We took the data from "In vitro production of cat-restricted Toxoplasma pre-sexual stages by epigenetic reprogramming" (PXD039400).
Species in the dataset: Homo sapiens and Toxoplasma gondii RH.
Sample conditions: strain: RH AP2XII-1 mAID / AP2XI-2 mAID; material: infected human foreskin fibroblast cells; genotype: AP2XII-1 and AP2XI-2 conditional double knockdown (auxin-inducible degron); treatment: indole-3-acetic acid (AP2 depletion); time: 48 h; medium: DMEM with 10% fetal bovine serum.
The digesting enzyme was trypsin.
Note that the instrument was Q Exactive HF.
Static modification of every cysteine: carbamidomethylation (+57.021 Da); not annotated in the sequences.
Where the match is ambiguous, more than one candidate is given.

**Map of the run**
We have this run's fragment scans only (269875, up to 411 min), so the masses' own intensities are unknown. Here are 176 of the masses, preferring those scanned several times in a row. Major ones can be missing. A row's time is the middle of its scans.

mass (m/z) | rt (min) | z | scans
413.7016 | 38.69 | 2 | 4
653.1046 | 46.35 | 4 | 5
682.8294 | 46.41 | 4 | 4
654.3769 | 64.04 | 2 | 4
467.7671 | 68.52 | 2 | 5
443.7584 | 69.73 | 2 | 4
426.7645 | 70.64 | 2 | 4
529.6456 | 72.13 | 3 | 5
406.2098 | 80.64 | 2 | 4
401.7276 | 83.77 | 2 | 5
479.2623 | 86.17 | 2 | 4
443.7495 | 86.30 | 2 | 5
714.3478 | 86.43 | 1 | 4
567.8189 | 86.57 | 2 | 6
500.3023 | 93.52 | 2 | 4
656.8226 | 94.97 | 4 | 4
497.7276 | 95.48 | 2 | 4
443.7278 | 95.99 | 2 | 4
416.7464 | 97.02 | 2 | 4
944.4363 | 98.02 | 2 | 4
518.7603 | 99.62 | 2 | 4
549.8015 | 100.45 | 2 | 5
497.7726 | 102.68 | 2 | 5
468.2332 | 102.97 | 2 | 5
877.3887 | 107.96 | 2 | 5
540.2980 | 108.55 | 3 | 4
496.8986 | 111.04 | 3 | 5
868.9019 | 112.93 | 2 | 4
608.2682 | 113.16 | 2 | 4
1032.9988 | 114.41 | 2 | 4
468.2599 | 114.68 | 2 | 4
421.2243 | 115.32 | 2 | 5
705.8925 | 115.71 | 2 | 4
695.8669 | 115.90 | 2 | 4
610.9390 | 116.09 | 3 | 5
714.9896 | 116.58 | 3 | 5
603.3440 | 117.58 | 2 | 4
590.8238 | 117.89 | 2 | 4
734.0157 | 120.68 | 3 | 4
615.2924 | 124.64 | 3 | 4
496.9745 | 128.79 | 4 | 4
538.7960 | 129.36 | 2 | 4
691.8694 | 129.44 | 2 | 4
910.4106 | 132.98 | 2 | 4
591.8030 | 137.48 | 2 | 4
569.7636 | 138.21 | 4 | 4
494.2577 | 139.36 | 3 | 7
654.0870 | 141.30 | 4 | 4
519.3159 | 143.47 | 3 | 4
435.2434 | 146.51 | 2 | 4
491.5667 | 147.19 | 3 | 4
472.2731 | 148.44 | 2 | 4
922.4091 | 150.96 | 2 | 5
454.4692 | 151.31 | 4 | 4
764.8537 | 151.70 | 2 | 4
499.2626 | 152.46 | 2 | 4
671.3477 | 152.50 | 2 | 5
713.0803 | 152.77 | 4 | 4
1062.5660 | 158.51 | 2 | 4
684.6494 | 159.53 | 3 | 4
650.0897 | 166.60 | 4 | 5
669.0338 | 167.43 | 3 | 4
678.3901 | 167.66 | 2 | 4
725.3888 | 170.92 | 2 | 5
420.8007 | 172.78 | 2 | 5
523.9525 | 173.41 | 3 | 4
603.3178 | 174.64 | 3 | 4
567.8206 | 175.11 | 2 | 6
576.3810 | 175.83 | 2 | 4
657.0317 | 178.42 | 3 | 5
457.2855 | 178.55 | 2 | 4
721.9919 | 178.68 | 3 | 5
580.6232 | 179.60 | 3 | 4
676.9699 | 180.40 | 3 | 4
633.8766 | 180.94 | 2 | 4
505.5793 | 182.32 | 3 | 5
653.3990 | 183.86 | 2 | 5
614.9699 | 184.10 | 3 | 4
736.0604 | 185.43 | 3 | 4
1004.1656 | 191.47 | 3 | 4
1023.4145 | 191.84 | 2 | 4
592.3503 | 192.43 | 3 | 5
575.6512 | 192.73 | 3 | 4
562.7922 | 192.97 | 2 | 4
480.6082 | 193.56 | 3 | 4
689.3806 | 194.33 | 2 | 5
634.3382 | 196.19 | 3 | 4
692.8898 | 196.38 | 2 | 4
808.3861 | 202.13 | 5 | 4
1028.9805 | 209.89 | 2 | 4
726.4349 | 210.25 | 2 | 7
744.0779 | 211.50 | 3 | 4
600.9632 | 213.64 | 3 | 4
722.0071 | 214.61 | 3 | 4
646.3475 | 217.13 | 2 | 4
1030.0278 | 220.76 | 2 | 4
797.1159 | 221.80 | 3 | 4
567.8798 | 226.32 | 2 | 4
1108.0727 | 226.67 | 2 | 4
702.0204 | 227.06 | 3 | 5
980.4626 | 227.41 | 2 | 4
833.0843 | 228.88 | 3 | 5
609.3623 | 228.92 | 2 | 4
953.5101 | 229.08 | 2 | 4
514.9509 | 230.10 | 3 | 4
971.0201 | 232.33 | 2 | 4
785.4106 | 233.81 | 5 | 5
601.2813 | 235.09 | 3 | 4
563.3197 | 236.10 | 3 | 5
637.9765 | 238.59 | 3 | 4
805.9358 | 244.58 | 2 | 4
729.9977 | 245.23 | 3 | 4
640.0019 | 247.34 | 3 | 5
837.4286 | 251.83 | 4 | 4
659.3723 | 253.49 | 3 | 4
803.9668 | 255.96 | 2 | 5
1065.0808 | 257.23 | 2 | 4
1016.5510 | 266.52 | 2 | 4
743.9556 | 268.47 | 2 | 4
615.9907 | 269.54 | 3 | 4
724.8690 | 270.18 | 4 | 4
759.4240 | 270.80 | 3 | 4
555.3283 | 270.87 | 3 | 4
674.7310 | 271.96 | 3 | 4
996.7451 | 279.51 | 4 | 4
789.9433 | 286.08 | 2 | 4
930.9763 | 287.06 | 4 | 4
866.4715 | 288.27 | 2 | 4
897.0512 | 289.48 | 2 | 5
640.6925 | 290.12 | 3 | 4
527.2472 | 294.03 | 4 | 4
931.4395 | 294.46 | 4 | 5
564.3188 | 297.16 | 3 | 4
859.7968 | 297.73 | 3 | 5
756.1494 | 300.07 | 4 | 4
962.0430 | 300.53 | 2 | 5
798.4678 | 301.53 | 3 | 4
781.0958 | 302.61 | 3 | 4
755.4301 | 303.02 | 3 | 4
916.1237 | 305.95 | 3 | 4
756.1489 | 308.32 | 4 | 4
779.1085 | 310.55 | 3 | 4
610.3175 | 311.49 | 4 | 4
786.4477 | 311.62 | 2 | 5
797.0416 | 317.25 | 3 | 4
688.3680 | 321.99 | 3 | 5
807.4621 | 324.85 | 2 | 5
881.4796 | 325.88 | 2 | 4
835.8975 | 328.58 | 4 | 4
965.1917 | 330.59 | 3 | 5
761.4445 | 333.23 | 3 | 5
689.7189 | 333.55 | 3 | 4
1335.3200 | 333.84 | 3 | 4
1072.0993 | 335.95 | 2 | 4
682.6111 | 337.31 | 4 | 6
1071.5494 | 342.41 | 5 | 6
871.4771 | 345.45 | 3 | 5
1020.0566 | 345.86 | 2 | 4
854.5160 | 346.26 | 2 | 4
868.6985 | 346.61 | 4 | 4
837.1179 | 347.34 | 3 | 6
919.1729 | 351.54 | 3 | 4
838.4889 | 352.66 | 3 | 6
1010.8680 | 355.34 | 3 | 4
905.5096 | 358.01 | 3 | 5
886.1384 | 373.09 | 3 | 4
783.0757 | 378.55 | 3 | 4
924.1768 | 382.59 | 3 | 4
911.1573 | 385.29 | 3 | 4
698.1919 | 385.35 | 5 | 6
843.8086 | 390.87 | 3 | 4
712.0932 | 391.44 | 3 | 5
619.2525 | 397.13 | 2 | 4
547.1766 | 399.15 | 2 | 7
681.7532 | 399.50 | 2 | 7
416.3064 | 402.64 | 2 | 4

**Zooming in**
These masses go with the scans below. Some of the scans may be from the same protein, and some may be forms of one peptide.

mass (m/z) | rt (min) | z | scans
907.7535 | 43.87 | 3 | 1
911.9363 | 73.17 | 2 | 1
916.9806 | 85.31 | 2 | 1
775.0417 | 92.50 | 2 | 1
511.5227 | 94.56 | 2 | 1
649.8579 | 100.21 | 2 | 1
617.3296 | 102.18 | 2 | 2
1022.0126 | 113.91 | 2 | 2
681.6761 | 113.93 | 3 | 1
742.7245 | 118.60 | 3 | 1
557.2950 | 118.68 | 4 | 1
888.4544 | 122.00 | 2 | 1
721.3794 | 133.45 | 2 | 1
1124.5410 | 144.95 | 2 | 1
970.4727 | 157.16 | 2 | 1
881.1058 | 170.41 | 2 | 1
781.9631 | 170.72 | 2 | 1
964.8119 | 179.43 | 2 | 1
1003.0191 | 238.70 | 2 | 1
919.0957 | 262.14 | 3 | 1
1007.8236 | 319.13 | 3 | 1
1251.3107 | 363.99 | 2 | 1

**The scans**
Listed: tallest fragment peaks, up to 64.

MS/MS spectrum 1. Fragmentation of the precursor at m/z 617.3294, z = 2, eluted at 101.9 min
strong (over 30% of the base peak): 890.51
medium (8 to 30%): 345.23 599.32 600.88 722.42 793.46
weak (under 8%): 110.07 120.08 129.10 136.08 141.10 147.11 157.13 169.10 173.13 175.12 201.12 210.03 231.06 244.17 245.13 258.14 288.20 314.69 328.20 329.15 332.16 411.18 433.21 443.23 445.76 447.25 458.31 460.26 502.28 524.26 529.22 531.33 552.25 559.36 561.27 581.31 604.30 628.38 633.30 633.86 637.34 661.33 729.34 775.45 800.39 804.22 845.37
ID: DDIPAYTLAVR, 99%
Interpreted peaks:
ion	m/z
y8	890.51
y6	722.42
y7	793.46
y3	345.23
y5	559.36
y1	175.12
y8^2+	445.76
y7-18	775.45
imm. Y	136.08
internal PAYT	433.21
internal PA	169.10
y4	458.31
internal PA-28	141.10
internal PAY	332.16
b2	231.06
y3-17	328.20

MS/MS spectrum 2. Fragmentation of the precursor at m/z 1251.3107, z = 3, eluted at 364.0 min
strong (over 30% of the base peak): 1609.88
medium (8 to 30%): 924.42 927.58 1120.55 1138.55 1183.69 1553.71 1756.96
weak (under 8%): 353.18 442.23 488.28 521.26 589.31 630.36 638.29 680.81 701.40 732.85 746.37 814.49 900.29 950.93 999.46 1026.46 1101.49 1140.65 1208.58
ID: SIHDNASQATISCPAPSSVAFPTEVQQLLAAAEALR selected as M+1, 90%
Interpreted peaks:
ion	m/z
y15	1609.88
b15	1553.71
y11	1183.69
b11-18	1120.55
y16	1756.96
b11	1138.55
y9	927.58
b9	924.42
y8	814.49
y6	630.36
y7	701.40
b6	638.29
internal PSSVA	442.23
internal PAPS	353.18
y4	488.28

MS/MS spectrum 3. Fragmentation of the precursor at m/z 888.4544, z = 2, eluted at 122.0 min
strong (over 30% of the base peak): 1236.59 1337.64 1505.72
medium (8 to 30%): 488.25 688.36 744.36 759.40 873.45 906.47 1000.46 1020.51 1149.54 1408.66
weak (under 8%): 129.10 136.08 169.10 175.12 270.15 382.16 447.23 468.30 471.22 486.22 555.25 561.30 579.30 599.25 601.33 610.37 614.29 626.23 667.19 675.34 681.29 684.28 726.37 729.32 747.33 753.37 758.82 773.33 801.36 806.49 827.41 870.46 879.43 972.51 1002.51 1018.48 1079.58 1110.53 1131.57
ID: GVIPATSENFASLPSER selected as M+1, 99%
Interpreted peaks:
ion	m/z
y14	1505.72
y12	1337.64
y11	1236.59
y9	1020.51
y7	759.40
y10	1149.54
y4	488.25
y13	1408.66
y8	906.47
y6	688.36
y14-18^2+	744.36
y14^2+	753.37
y9-18	1002.51
precursor-17^2+	879.43
y5	601.33
y1	175.12
internal PAT	270.15
internal PATSE	486.22
a2	129.10
y4-17	471.22
internal PA	169.10

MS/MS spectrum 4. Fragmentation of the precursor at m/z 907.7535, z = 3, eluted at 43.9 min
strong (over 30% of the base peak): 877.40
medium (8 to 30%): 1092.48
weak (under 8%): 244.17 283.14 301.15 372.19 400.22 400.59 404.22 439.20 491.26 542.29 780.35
ID: SAAAVAASSNNAPAGGSSSASQPSSDSSAAR, 90%
Interpreted peaks:
ion	m/z
y9	877.40
y11	1092.48
y5	491.26
y8	780.35
b4	301.15
y9^2+	439.20
b7	542.29
b5	400.22
y4	404.22
b4-18	283.14

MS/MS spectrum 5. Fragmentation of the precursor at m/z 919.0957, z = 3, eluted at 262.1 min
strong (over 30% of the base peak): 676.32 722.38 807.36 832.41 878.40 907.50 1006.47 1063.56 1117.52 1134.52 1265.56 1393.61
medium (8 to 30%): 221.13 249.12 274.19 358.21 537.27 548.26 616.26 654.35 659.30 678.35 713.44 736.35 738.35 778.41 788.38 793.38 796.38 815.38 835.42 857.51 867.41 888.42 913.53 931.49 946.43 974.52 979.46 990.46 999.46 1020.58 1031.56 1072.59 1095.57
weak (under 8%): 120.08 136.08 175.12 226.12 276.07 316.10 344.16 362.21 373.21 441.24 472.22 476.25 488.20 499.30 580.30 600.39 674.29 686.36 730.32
ID: TFLNPQMMQASLQMQQAMQNMQR, 99%
Interpreted peaks:
ion	m/z
y7	878.40
y9	1134.52
y11	1393.61
y6	807.36
y10	1265.56
y8	1006.47
b7	832.41
y5	676.32
y4	548.26
a2	221.13
internal PQMMQ	616.26
y5-17	659.30
b7-17	815.38
b2	249.12
b4	476.25
y1	175.12
internal PQ	226.12
imm. F	120.08
b3	362.21
internal PQMM	488.20

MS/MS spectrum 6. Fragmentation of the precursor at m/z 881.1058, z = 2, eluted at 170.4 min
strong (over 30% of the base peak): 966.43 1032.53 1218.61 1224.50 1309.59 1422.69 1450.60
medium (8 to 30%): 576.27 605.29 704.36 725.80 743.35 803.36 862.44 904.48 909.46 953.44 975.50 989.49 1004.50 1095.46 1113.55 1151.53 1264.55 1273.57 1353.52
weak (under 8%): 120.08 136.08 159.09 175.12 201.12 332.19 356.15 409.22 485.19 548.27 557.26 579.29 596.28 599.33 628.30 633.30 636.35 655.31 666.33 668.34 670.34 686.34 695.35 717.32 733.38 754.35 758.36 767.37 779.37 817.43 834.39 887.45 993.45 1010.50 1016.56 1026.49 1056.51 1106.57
ID: no reliable match

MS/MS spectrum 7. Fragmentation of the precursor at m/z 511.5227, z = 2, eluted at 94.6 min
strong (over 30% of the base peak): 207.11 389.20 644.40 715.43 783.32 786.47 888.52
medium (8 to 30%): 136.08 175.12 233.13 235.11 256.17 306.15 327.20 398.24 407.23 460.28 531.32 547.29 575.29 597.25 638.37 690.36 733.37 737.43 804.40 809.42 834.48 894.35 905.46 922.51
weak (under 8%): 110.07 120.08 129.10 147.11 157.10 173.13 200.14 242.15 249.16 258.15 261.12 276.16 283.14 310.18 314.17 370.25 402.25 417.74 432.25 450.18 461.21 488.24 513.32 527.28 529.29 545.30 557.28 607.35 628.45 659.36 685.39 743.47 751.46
ID: unassigned

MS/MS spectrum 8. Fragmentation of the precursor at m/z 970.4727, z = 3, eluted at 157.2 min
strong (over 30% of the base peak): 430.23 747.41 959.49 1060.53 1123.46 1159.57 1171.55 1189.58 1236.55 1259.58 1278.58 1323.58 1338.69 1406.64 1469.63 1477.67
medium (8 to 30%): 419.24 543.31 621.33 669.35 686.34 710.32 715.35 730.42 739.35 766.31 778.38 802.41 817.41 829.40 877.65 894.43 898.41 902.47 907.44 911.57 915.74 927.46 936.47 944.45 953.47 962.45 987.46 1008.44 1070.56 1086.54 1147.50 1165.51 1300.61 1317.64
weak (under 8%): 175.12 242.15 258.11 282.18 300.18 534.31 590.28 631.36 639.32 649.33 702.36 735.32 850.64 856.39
ID: EM(+15.99)GFIDRDANIQALQETGGDVNAAISR selected as M+2, 90%
Interpreted peaks:
ion	m/z
y11	1060.53
y10	959.49
y12	1189.58
b12	1406.64
y12-18	1171.55
b13	1477.67
b11	1278.58
y13	1317.64
y9	902.47
y13-17	1300.61
b10	1165.51
y7	730.42
b13^2+	739.35
b10-18	1147.50
b9-64	987.46
internal IQ	242.15
y6	631.36
internal QE	258.11
y1	175.12

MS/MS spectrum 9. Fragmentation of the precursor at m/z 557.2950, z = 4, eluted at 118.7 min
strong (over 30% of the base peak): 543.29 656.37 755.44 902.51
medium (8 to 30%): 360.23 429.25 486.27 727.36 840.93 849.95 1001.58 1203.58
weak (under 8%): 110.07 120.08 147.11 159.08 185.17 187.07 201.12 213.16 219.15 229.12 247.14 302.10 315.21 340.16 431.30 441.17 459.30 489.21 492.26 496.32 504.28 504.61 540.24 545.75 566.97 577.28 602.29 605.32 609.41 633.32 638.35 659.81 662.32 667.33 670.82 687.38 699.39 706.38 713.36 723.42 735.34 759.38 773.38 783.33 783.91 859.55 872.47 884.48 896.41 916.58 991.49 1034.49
ID: DADLISTHDVQDGHIIHLVK, 90%
Interpreted peaks:
ion	m/z
y15^2+	849.95
a2	159.08
y15^3+	566.97
b3	302.10
y4	496.32
y12^2+	687.38
y5	609.41
y8	916.58
b2	187.07
y7	859.55
y13^3+ isotope	504.61
imm. H	110.07
y1	147.11
y13^3+	504.28
Likely interfering peptide: IVFVLGGPGAGK/2 at m/z 557.84, with b2 213.16, b3 360.23, y5 429.25, b4 459.30, y6 486.27, y7 543.29, y8 656.37, y9 755.44, y10 902.51, y11 1001.58

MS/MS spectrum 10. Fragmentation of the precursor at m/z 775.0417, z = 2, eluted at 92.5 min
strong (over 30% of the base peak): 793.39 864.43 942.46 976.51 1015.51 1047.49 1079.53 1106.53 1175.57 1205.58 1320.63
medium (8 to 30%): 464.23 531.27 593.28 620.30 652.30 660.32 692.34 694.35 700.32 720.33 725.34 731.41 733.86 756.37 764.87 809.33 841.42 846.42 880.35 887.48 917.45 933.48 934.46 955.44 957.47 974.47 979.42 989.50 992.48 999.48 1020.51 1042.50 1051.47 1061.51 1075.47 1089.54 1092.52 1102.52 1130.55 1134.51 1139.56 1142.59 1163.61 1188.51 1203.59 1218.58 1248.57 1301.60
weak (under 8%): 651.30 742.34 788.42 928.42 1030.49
ID: none found
Some peaks fit a peptide that may have been co-isolated: EVPEGEEKGDLFQATVESETK/3 at m/z 774.71, with y4 464.23, y5 593.28, y7 793.39, y8 864.43, b9 955.44, y9 992.48, y10 1139.56

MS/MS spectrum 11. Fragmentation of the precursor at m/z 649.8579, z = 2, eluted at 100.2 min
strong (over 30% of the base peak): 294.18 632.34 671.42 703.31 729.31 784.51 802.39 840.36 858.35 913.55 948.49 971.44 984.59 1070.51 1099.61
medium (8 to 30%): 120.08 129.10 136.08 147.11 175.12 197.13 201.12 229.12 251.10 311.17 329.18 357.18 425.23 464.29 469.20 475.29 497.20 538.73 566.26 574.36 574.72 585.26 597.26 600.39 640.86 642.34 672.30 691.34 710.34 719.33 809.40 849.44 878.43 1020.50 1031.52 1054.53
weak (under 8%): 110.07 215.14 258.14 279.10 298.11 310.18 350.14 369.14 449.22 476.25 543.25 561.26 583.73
ID: QADAEIAQLAIR, 99%
Interpreted peaks:
ion	m/z
y10	1099.61
y6	671.42
y7	784.51
y8	913.55
y9	984.59
precursor-18^2+	640.86
y1	175.12
y5	600.39
b5-18	497.20
b4-17	369.14
b3-17	298.11

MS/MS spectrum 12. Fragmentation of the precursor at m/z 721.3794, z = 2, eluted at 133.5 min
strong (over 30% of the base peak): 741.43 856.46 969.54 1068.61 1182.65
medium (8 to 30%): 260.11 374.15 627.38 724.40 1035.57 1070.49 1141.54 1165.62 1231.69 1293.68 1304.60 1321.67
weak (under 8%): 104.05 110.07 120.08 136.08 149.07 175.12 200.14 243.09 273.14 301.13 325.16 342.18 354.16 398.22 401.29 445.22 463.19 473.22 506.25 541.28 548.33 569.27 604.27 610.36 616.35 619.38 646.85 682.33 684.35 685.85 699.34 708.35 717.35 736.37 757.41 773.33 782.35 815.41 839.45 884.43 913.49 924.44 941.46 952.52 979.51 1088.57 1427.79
ID: MQNVLDNPELLR, 99%
Interpreted peaks:
ion	m/z
y10	1182.65
y8	969.54
y6	741.43
y7	856.46
y9	1068.61
y5	627.38
y10-17	1165.62
b3	374.15
y11-17	1293.68
b2	260.11
y6-17	724.40
y5-17	610.36
y1	175.12
y11-18^2+	646.85
a4	445.22
b4	473.22
y3	401.29
y8-17	952.52
imm. M	104.05
internal QNV	342.18

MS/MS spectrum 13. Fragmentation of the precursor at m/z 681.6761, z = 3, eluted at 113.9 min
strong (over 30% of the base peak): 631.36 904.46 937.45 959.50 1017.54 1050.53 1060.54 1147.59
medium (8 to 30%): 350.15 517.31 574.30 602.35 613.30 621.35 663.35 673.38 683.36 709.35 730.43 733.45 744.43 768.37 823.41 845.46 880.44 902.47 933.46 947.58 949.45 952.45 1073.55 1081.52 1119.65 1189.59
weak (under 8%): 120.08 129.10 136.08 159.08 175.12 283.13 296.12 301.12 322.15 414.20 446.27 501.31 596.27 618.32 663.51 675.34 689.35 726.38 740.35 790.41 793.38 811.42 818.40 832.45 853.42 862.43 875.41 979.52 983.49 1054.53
ID: DANIQALQETGGDVNAAISR, 99%
Interpreted peaks:
ion	m/z
y10	959.50
y11	1060.54
y6	631.36
y9	902.47
y12	1189.59
y7	730.43
y8	845.46
b6	613.30
y5	517.31
b7-17	709.35
b9	983.49
y4	446.27
b3	301.12
b7	726.38
b6-17	596.27
y1	175.12
b4	414.20

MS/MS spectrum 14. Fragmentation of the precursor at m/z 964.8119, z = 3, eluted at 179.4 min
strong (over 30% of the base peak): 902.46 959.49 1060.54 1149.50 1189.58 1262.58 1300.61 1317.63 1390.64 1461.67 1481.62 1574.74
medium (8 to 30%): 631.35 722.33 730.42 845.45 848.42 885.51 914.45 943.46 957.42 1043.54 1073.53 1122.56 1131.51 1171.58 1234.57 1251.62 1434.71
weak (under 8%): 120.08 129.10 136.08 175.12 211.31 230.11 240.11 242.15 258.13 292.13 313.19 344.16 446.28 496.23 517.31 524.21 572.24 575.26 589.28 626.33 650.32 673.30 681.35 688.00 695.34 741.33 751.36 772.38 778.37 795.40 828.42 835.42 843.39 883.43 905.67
ID: EMGFIDRDANIQALQETGGDVNAAISR selected as M+1, 99%
Interpreted peaks:
ion	m/z
y11	1060.54
y12	1189.58
y10	959.49
y13	1317.63
b10	1149.50
b14	1574.74
b13	1461.67
b12	1390.64
y9	902.46
y13-17	1300.61
b11	1262.58
y12-18	1171.58
b10-18	1131.51
y8	845.45
b13-18^2+	722.33
y7	730.42
y6	631.35
b15-17^2+	843.39
y13-18^2+	650.32
y8-17	828.42
y4	446.28
y1	175.12
b10^2+	575.26
internal IQ	242.15
y5	517.31
internal IQA	313.19
imm. F	120.08

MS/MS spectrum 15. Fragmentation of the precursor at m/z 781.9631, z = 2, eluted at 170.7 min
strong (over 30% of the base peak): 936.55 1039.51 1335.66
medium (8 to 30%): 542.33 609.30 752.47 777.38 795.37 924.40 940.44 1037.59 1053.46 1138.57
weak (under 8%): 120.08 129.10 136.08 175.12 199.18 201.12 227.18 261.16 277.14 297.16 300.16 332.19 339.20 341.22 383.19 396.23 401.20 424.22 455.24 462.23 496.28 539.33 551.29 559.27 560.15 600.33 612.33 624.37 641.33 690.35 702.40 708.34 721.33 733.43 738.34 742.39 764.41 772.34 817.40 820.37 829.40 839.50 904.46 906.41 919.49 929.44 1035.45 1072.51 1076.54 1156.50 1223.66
ID: LLLDATPSPLPLQGK, 99%
Interpreted peaks:
ion	m/z
y9	936.55
y5	542.33
y7	752.47
y10	1037.59
y12	1223.66
a2	199.18
b2	227.18
internal TPSP	383.19
internal PLQG	396.23
y12^2+	612.33
internal LDAT	401.20
y8	839.50
internal LDA	300.16
y1-18	129.10
y3	332.19
Likely interfering peptide: AFVHWYVGEGM(+15.99)EEGEFSEAR/3 at m/z 782.68, with y1 175.12, b4 455.24, y4 462.23, y5 609.30, y6 738.34, y7 795.37, y8 924.40

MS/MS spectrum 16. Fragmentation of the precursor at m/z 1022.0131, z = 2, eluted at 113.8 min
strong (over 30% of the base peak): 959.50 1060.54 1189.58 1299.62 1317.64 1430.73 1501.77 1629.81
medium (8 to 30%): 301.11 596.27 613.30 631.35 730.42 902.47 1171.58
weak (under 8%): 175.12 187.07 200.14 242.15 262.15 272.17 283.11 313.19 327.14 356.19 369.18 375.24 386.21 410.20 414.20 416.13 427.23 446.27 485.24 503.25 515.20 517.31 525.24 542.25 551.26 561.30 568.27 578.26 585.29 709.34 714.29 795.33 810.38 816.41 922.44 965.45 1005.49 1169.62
The same neutral mass as scan 13, in a different charge state and at about the same time. Shared peaks include scan 13's y4, y5, y6, y7, y9, y10, y11 and y12.
ID: DANIQALQETGGDVNAAISR, 99%
Interpreted peaks:
ion	m/z
y13	1317.64
y15	1501.77
y12	1189.58
y11	1060.54
y14	1430.73
y10	959.50
y13-18	1299.62
y16	1629.81
y7	730.42
y12-18	1171.58
y9	902.47
b6	613.30
b3	301.11
b6-17	596.27
y6	631.35
b4	414.20
b7-17	709.34
a4	386.21
b5-17	525.24
y5	517.31
b5	542.25
y4	446.27
y3	375.24
y2	262.15
internal IQA	313.19
y1	175.12
internal ANIQ	427.23
internal IQ	242.15
b2	187.07
internal NIQ	356.19

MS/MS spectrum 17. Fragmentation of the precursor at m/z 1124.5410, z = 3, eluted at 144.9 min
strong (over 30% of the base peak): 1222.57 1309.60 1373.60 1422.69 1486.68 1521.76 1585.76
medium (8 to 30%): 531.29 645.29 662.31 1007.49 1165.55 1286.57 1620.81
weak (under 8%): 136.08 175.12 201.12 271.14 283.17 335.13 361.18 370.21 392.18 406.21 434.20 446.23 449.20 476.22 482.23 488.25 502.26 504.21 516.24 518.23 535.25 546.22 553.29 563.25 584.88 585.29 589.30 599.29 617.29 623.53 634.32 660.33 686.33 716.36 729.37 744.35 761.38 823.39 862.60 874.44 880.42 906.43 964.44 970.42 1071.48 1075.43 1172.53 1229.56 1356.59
ID: unassigned
Some peaks fit a peptide that may have been co-isolated: DLYGNVVLSGGTTM(+15.99)YEGIGER/2 at m/z 1124.03, with y1 175.12, y3 361.18, b3 392.18, b4 449.20, y5 531.29, b5 563.25, b6 662.31, y7 823.39, y8 970.42, y9 1071.48, y10 1172.53, y12 1286.57, y13 1373.60, y14 1486.68, y15 1585.76

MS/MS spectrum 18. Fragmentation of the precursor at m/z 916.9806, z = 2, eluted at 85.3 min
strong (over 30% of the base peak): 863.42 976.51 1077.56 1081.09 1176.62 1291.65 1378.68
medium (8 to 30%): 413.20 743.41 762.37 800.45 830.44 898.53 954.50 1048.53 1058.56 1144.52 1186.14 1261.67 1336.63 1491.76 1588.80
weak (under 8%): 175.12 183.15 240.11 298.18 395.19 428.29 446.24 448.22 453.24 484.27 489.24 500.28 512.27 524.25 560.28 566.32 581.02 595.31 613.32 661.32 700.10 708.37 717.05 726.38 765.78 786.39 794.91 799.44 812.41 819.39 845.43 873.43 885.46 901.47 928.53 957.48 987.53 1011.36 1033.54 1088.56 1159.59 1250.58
ID: ATAPLSDVTITTTAGQER selected as M+1, 99%
Interpreted peaks:
ion	m/z
y10	1077.56
y13	1378.68
y8	863.42
y11	1176.62
y9	976.51
y12	1291.65
y15	1588.80
y14	1491.76
y7	762.37
y16^2+	830.44
internal PLSD	413.20
y6	661.32
y15^2+	794.91
y15-17^2+	786.39
y11-17	1159.59
internal PLSDV	512.27
y5	560.28
y4	489.24
internal PLSDVT	613.32
y1	175.12
internal PLS	298.18

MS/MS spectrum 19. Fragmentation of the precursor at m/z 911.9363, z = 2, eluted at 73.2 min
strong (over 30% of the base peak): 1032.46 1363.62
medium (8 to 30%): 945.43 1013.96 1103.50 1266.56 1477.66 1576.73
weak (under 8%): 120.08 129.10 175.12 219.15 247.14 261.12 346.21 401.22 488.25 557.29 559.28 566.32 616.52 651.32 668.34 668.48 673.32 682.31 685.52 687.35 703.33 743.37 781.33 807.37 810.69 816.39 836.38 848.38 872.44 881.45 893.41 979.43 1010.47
ID: FVVNPYASEEQASPER, 99%
Interpreted peaks:
ion	m/z
y12	1363.62
y9	1032.46
y10	1103.50
y13	1477.66
y11	1266.56
y14	1576.73
y8	945.43
y7	816.39
y12^2+	682.31
b2	247.14
a2	219.15
y6	687.35
y1	175.12
y5	559.28
b3	346.21
y3	401.22
y4	488.25
imm. F	120.08
internal PY	261.12

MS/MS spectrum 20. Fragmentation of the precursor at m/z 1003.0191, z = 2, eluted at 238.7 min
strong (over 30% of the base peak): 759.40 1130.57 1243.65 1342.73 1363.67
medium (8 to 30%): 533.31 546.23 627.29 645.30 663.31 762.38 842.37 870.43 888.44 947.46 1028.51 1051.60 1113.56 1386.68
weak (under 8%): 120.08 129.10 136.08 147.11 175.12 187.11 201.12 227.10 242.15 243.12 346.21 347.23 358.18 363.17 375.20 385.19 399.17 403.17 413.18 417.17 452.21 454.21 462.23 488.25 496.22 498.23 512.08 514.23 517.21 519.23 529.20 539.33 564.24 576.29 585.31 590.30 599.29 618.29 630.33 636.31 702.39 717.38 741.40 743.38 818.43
ID: VSGGSQFVLELEPEWTVK, 99%
Interpreted peaks:
ion	m/z
y10	1243.65
y6	759.40
y9	1130.57
y11	1342.73
y7	888.44
y7-18	870.43
b7-18	645.30
y4	533.31
b7	663.31
b8	762.38
b6-18	498.23
y6-18	741.40
internal PEWT	514.23
y3	347.23
internal PEW	413.18
internal EP	227.10
imm. F	120.08
y1	147.11
y1-18	129.10
internal SQFV	462.23
b2	187.11
internal QFV	375.20
internal SQF	363.17
internal TV	201.12

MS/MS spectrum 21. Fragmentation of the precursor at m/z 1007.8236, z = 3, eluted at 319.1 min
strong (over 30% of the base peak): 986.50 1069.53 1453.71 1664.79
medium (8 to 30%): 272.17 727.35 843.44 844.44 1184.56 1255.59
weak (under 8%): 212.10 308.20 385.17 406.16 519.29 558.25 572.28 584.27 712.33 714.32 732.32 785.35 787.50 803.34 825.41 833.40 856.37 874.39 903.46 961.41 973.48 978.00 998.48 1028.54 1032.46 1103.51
ID: TSSTNTSAAASAPPLPNPTADPFLQMFMR, 90%
Interpreted peaks:
ion	m/z
y8	1069.53
y17^2+	986.50
y12	1453.71
y14	1664.79
y9	1184.56
y10	1255.59
y12^2+	727.35
b12-18	1032.46
internal PTAD	385.17
y6	825.41
b10-18	874.39
internal PPLPN	519.29
y5	712.33
b9-18	803.34
b8-18	732.32
internal PPL	308.20
internal PN	212.10
y4	584.27

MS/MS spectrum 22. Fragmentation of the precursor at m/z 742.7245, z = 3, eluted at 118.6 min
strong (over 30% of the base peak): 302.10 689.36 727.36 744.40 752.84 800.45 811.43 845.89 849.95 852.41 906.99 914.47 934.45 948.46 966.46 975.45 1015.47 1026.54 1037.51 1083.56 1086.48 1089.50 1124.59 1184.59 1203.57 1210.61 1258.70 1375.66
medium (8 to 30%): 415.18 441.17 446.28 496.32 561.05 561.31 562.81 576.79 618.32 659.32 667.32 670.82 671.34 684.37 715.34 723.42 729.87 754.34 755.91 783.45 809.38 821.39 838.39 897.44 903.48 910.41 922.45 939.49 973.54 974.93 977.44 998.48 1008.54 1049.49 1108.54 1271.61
The same neutral mass as scan 9, in a different charge state and at about the same time. Shared peaks include that scan's b3, y4 and y15^2+.
ID: DADLISTHDVQDGHIIHLVK, 90%
Interpreted peaks:
ion	m/z
y15^2+	849.95
b3	302.10
b17^2+	934.45
b14^2+	752.84
b10-18	1049.49
b15^2+	809.38
y13^2+	755.91
b4	415.18
y4	496.32

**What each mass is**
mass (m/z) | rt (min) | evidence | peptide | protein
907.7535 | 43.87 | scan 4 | SAAAVAASSNNAPAGGSSSASQPSSDSSAAR | Ubiquitin family protein (B6KDY1)
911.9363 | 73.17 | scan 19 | FVVNPYASEEQASPER | RPAP1 family, C-terminal protein (A0A125YFA4)
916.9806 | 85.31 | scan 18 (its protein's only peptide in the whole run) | ATAPLSDVTITTTAGQER selected as M+1 | SAG-related sequence SRS56 (A0A125YFS9) (rests on one peptide)
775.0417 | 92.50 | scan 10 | unknown | -
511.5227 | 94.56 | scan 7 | unknown | -
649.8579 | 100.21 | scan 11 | QADAEIAQLAIR | RPAP1 family, C-terminal protein (A0A125YFA4)
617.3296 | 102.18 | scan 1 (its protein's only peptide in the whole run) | DDIPAYTLAVR | SAG-related sequence SRS56 (A0A125YFS9) (rests on one peptide)
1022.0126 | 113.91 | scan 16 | DANIQALQETGGDVNAAISR | Ubiquitin family protein (B6KDY1)
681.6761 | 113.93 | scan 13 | DANIQALQETGGDVNAAISR | Ubiquitin family protein (B6KDY1)
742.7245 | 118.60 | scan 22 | DADLISTHDVQDGHIIHLVK | Ubiquitin family protein (B6KDY1)
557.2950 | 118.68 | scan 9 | DADLISTHDVQDGHIIHLVK | Ubiquitin family protein (B6KDY1)
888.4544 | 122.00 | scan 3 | GVIPATSENFASLPSER selected as M+1 | RPAP1 family, C-terminal protein (A0A125YFA4)
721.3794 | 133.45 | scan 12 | MQNVLDNPELLR | Ubiquitin family protein (B6KDY1)
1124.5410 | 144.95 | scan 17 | unknown | -
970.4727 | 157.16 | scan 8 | EM(+15.99)GFIDRDANIQALQETGGDVNAAISR selected as M+2 | Ubiquitin family protein (B6KDY1)
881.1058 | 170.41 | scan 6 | unknown | -
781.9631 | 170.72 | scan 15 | LLLDATPSPLPLQGK | RPAP1 family, C-terminal protein (A0A125YFA4)
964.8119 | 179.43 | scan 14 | EMGFIDRDANIQALQETGGDVNAAISR selected as M+1 | Ubiquitin family protein (B6KDY1)
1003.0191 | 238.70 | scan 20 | VSGGSQFVLELEPEWTVK | Ubiquitin family protein (B6KDY1)
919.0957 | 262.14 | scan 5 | TFLNPQMMQASLQMQQAMQNMQR | Ubiquitin family protein (B6KDY1)
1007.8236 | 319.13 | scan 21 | TSSTNTSAAASAPPLPNPTADPFLQMFMR | Ubiquitin family protein (B6KDY1)
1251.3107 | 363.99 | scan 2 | SIHDNASQATISCPAPSSVAFPTEVQQLLAAAEALR selected as M+1 | RPAP1 family, C-terminal protein (A0A125YFA4)

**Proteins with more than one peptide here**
- Scans 1 and 18: 2 peptides of SAG-related sequence SRS56 (TGVEG_246070, A0A125YFS9, Toxoplasma gondii). These scans cover residues 147-164 and 304-314 of its 383 residues.
- Scans 2, 3, 11, 15 and 19: 5 peptides of RPAP1 family, C-terminal protein (BN1205_099620, A0A125YFA4, Toxoplasma gondii). These scans cover residues 128-143, 165-176, 1295-1330, 1375-1389 and 1791-1807 of its 3059 residues.
- Scans 4, 5, 8, 9, 12, 13, 14, 16, 20, 21 and 22: 8 peptides of Ubiquitin family protein (BN1205_064130, B6KDY1, Toxoplasma gondii). These scans cover residues 10-27, 55-134, 211-245 and 365-391 of its 399 residues.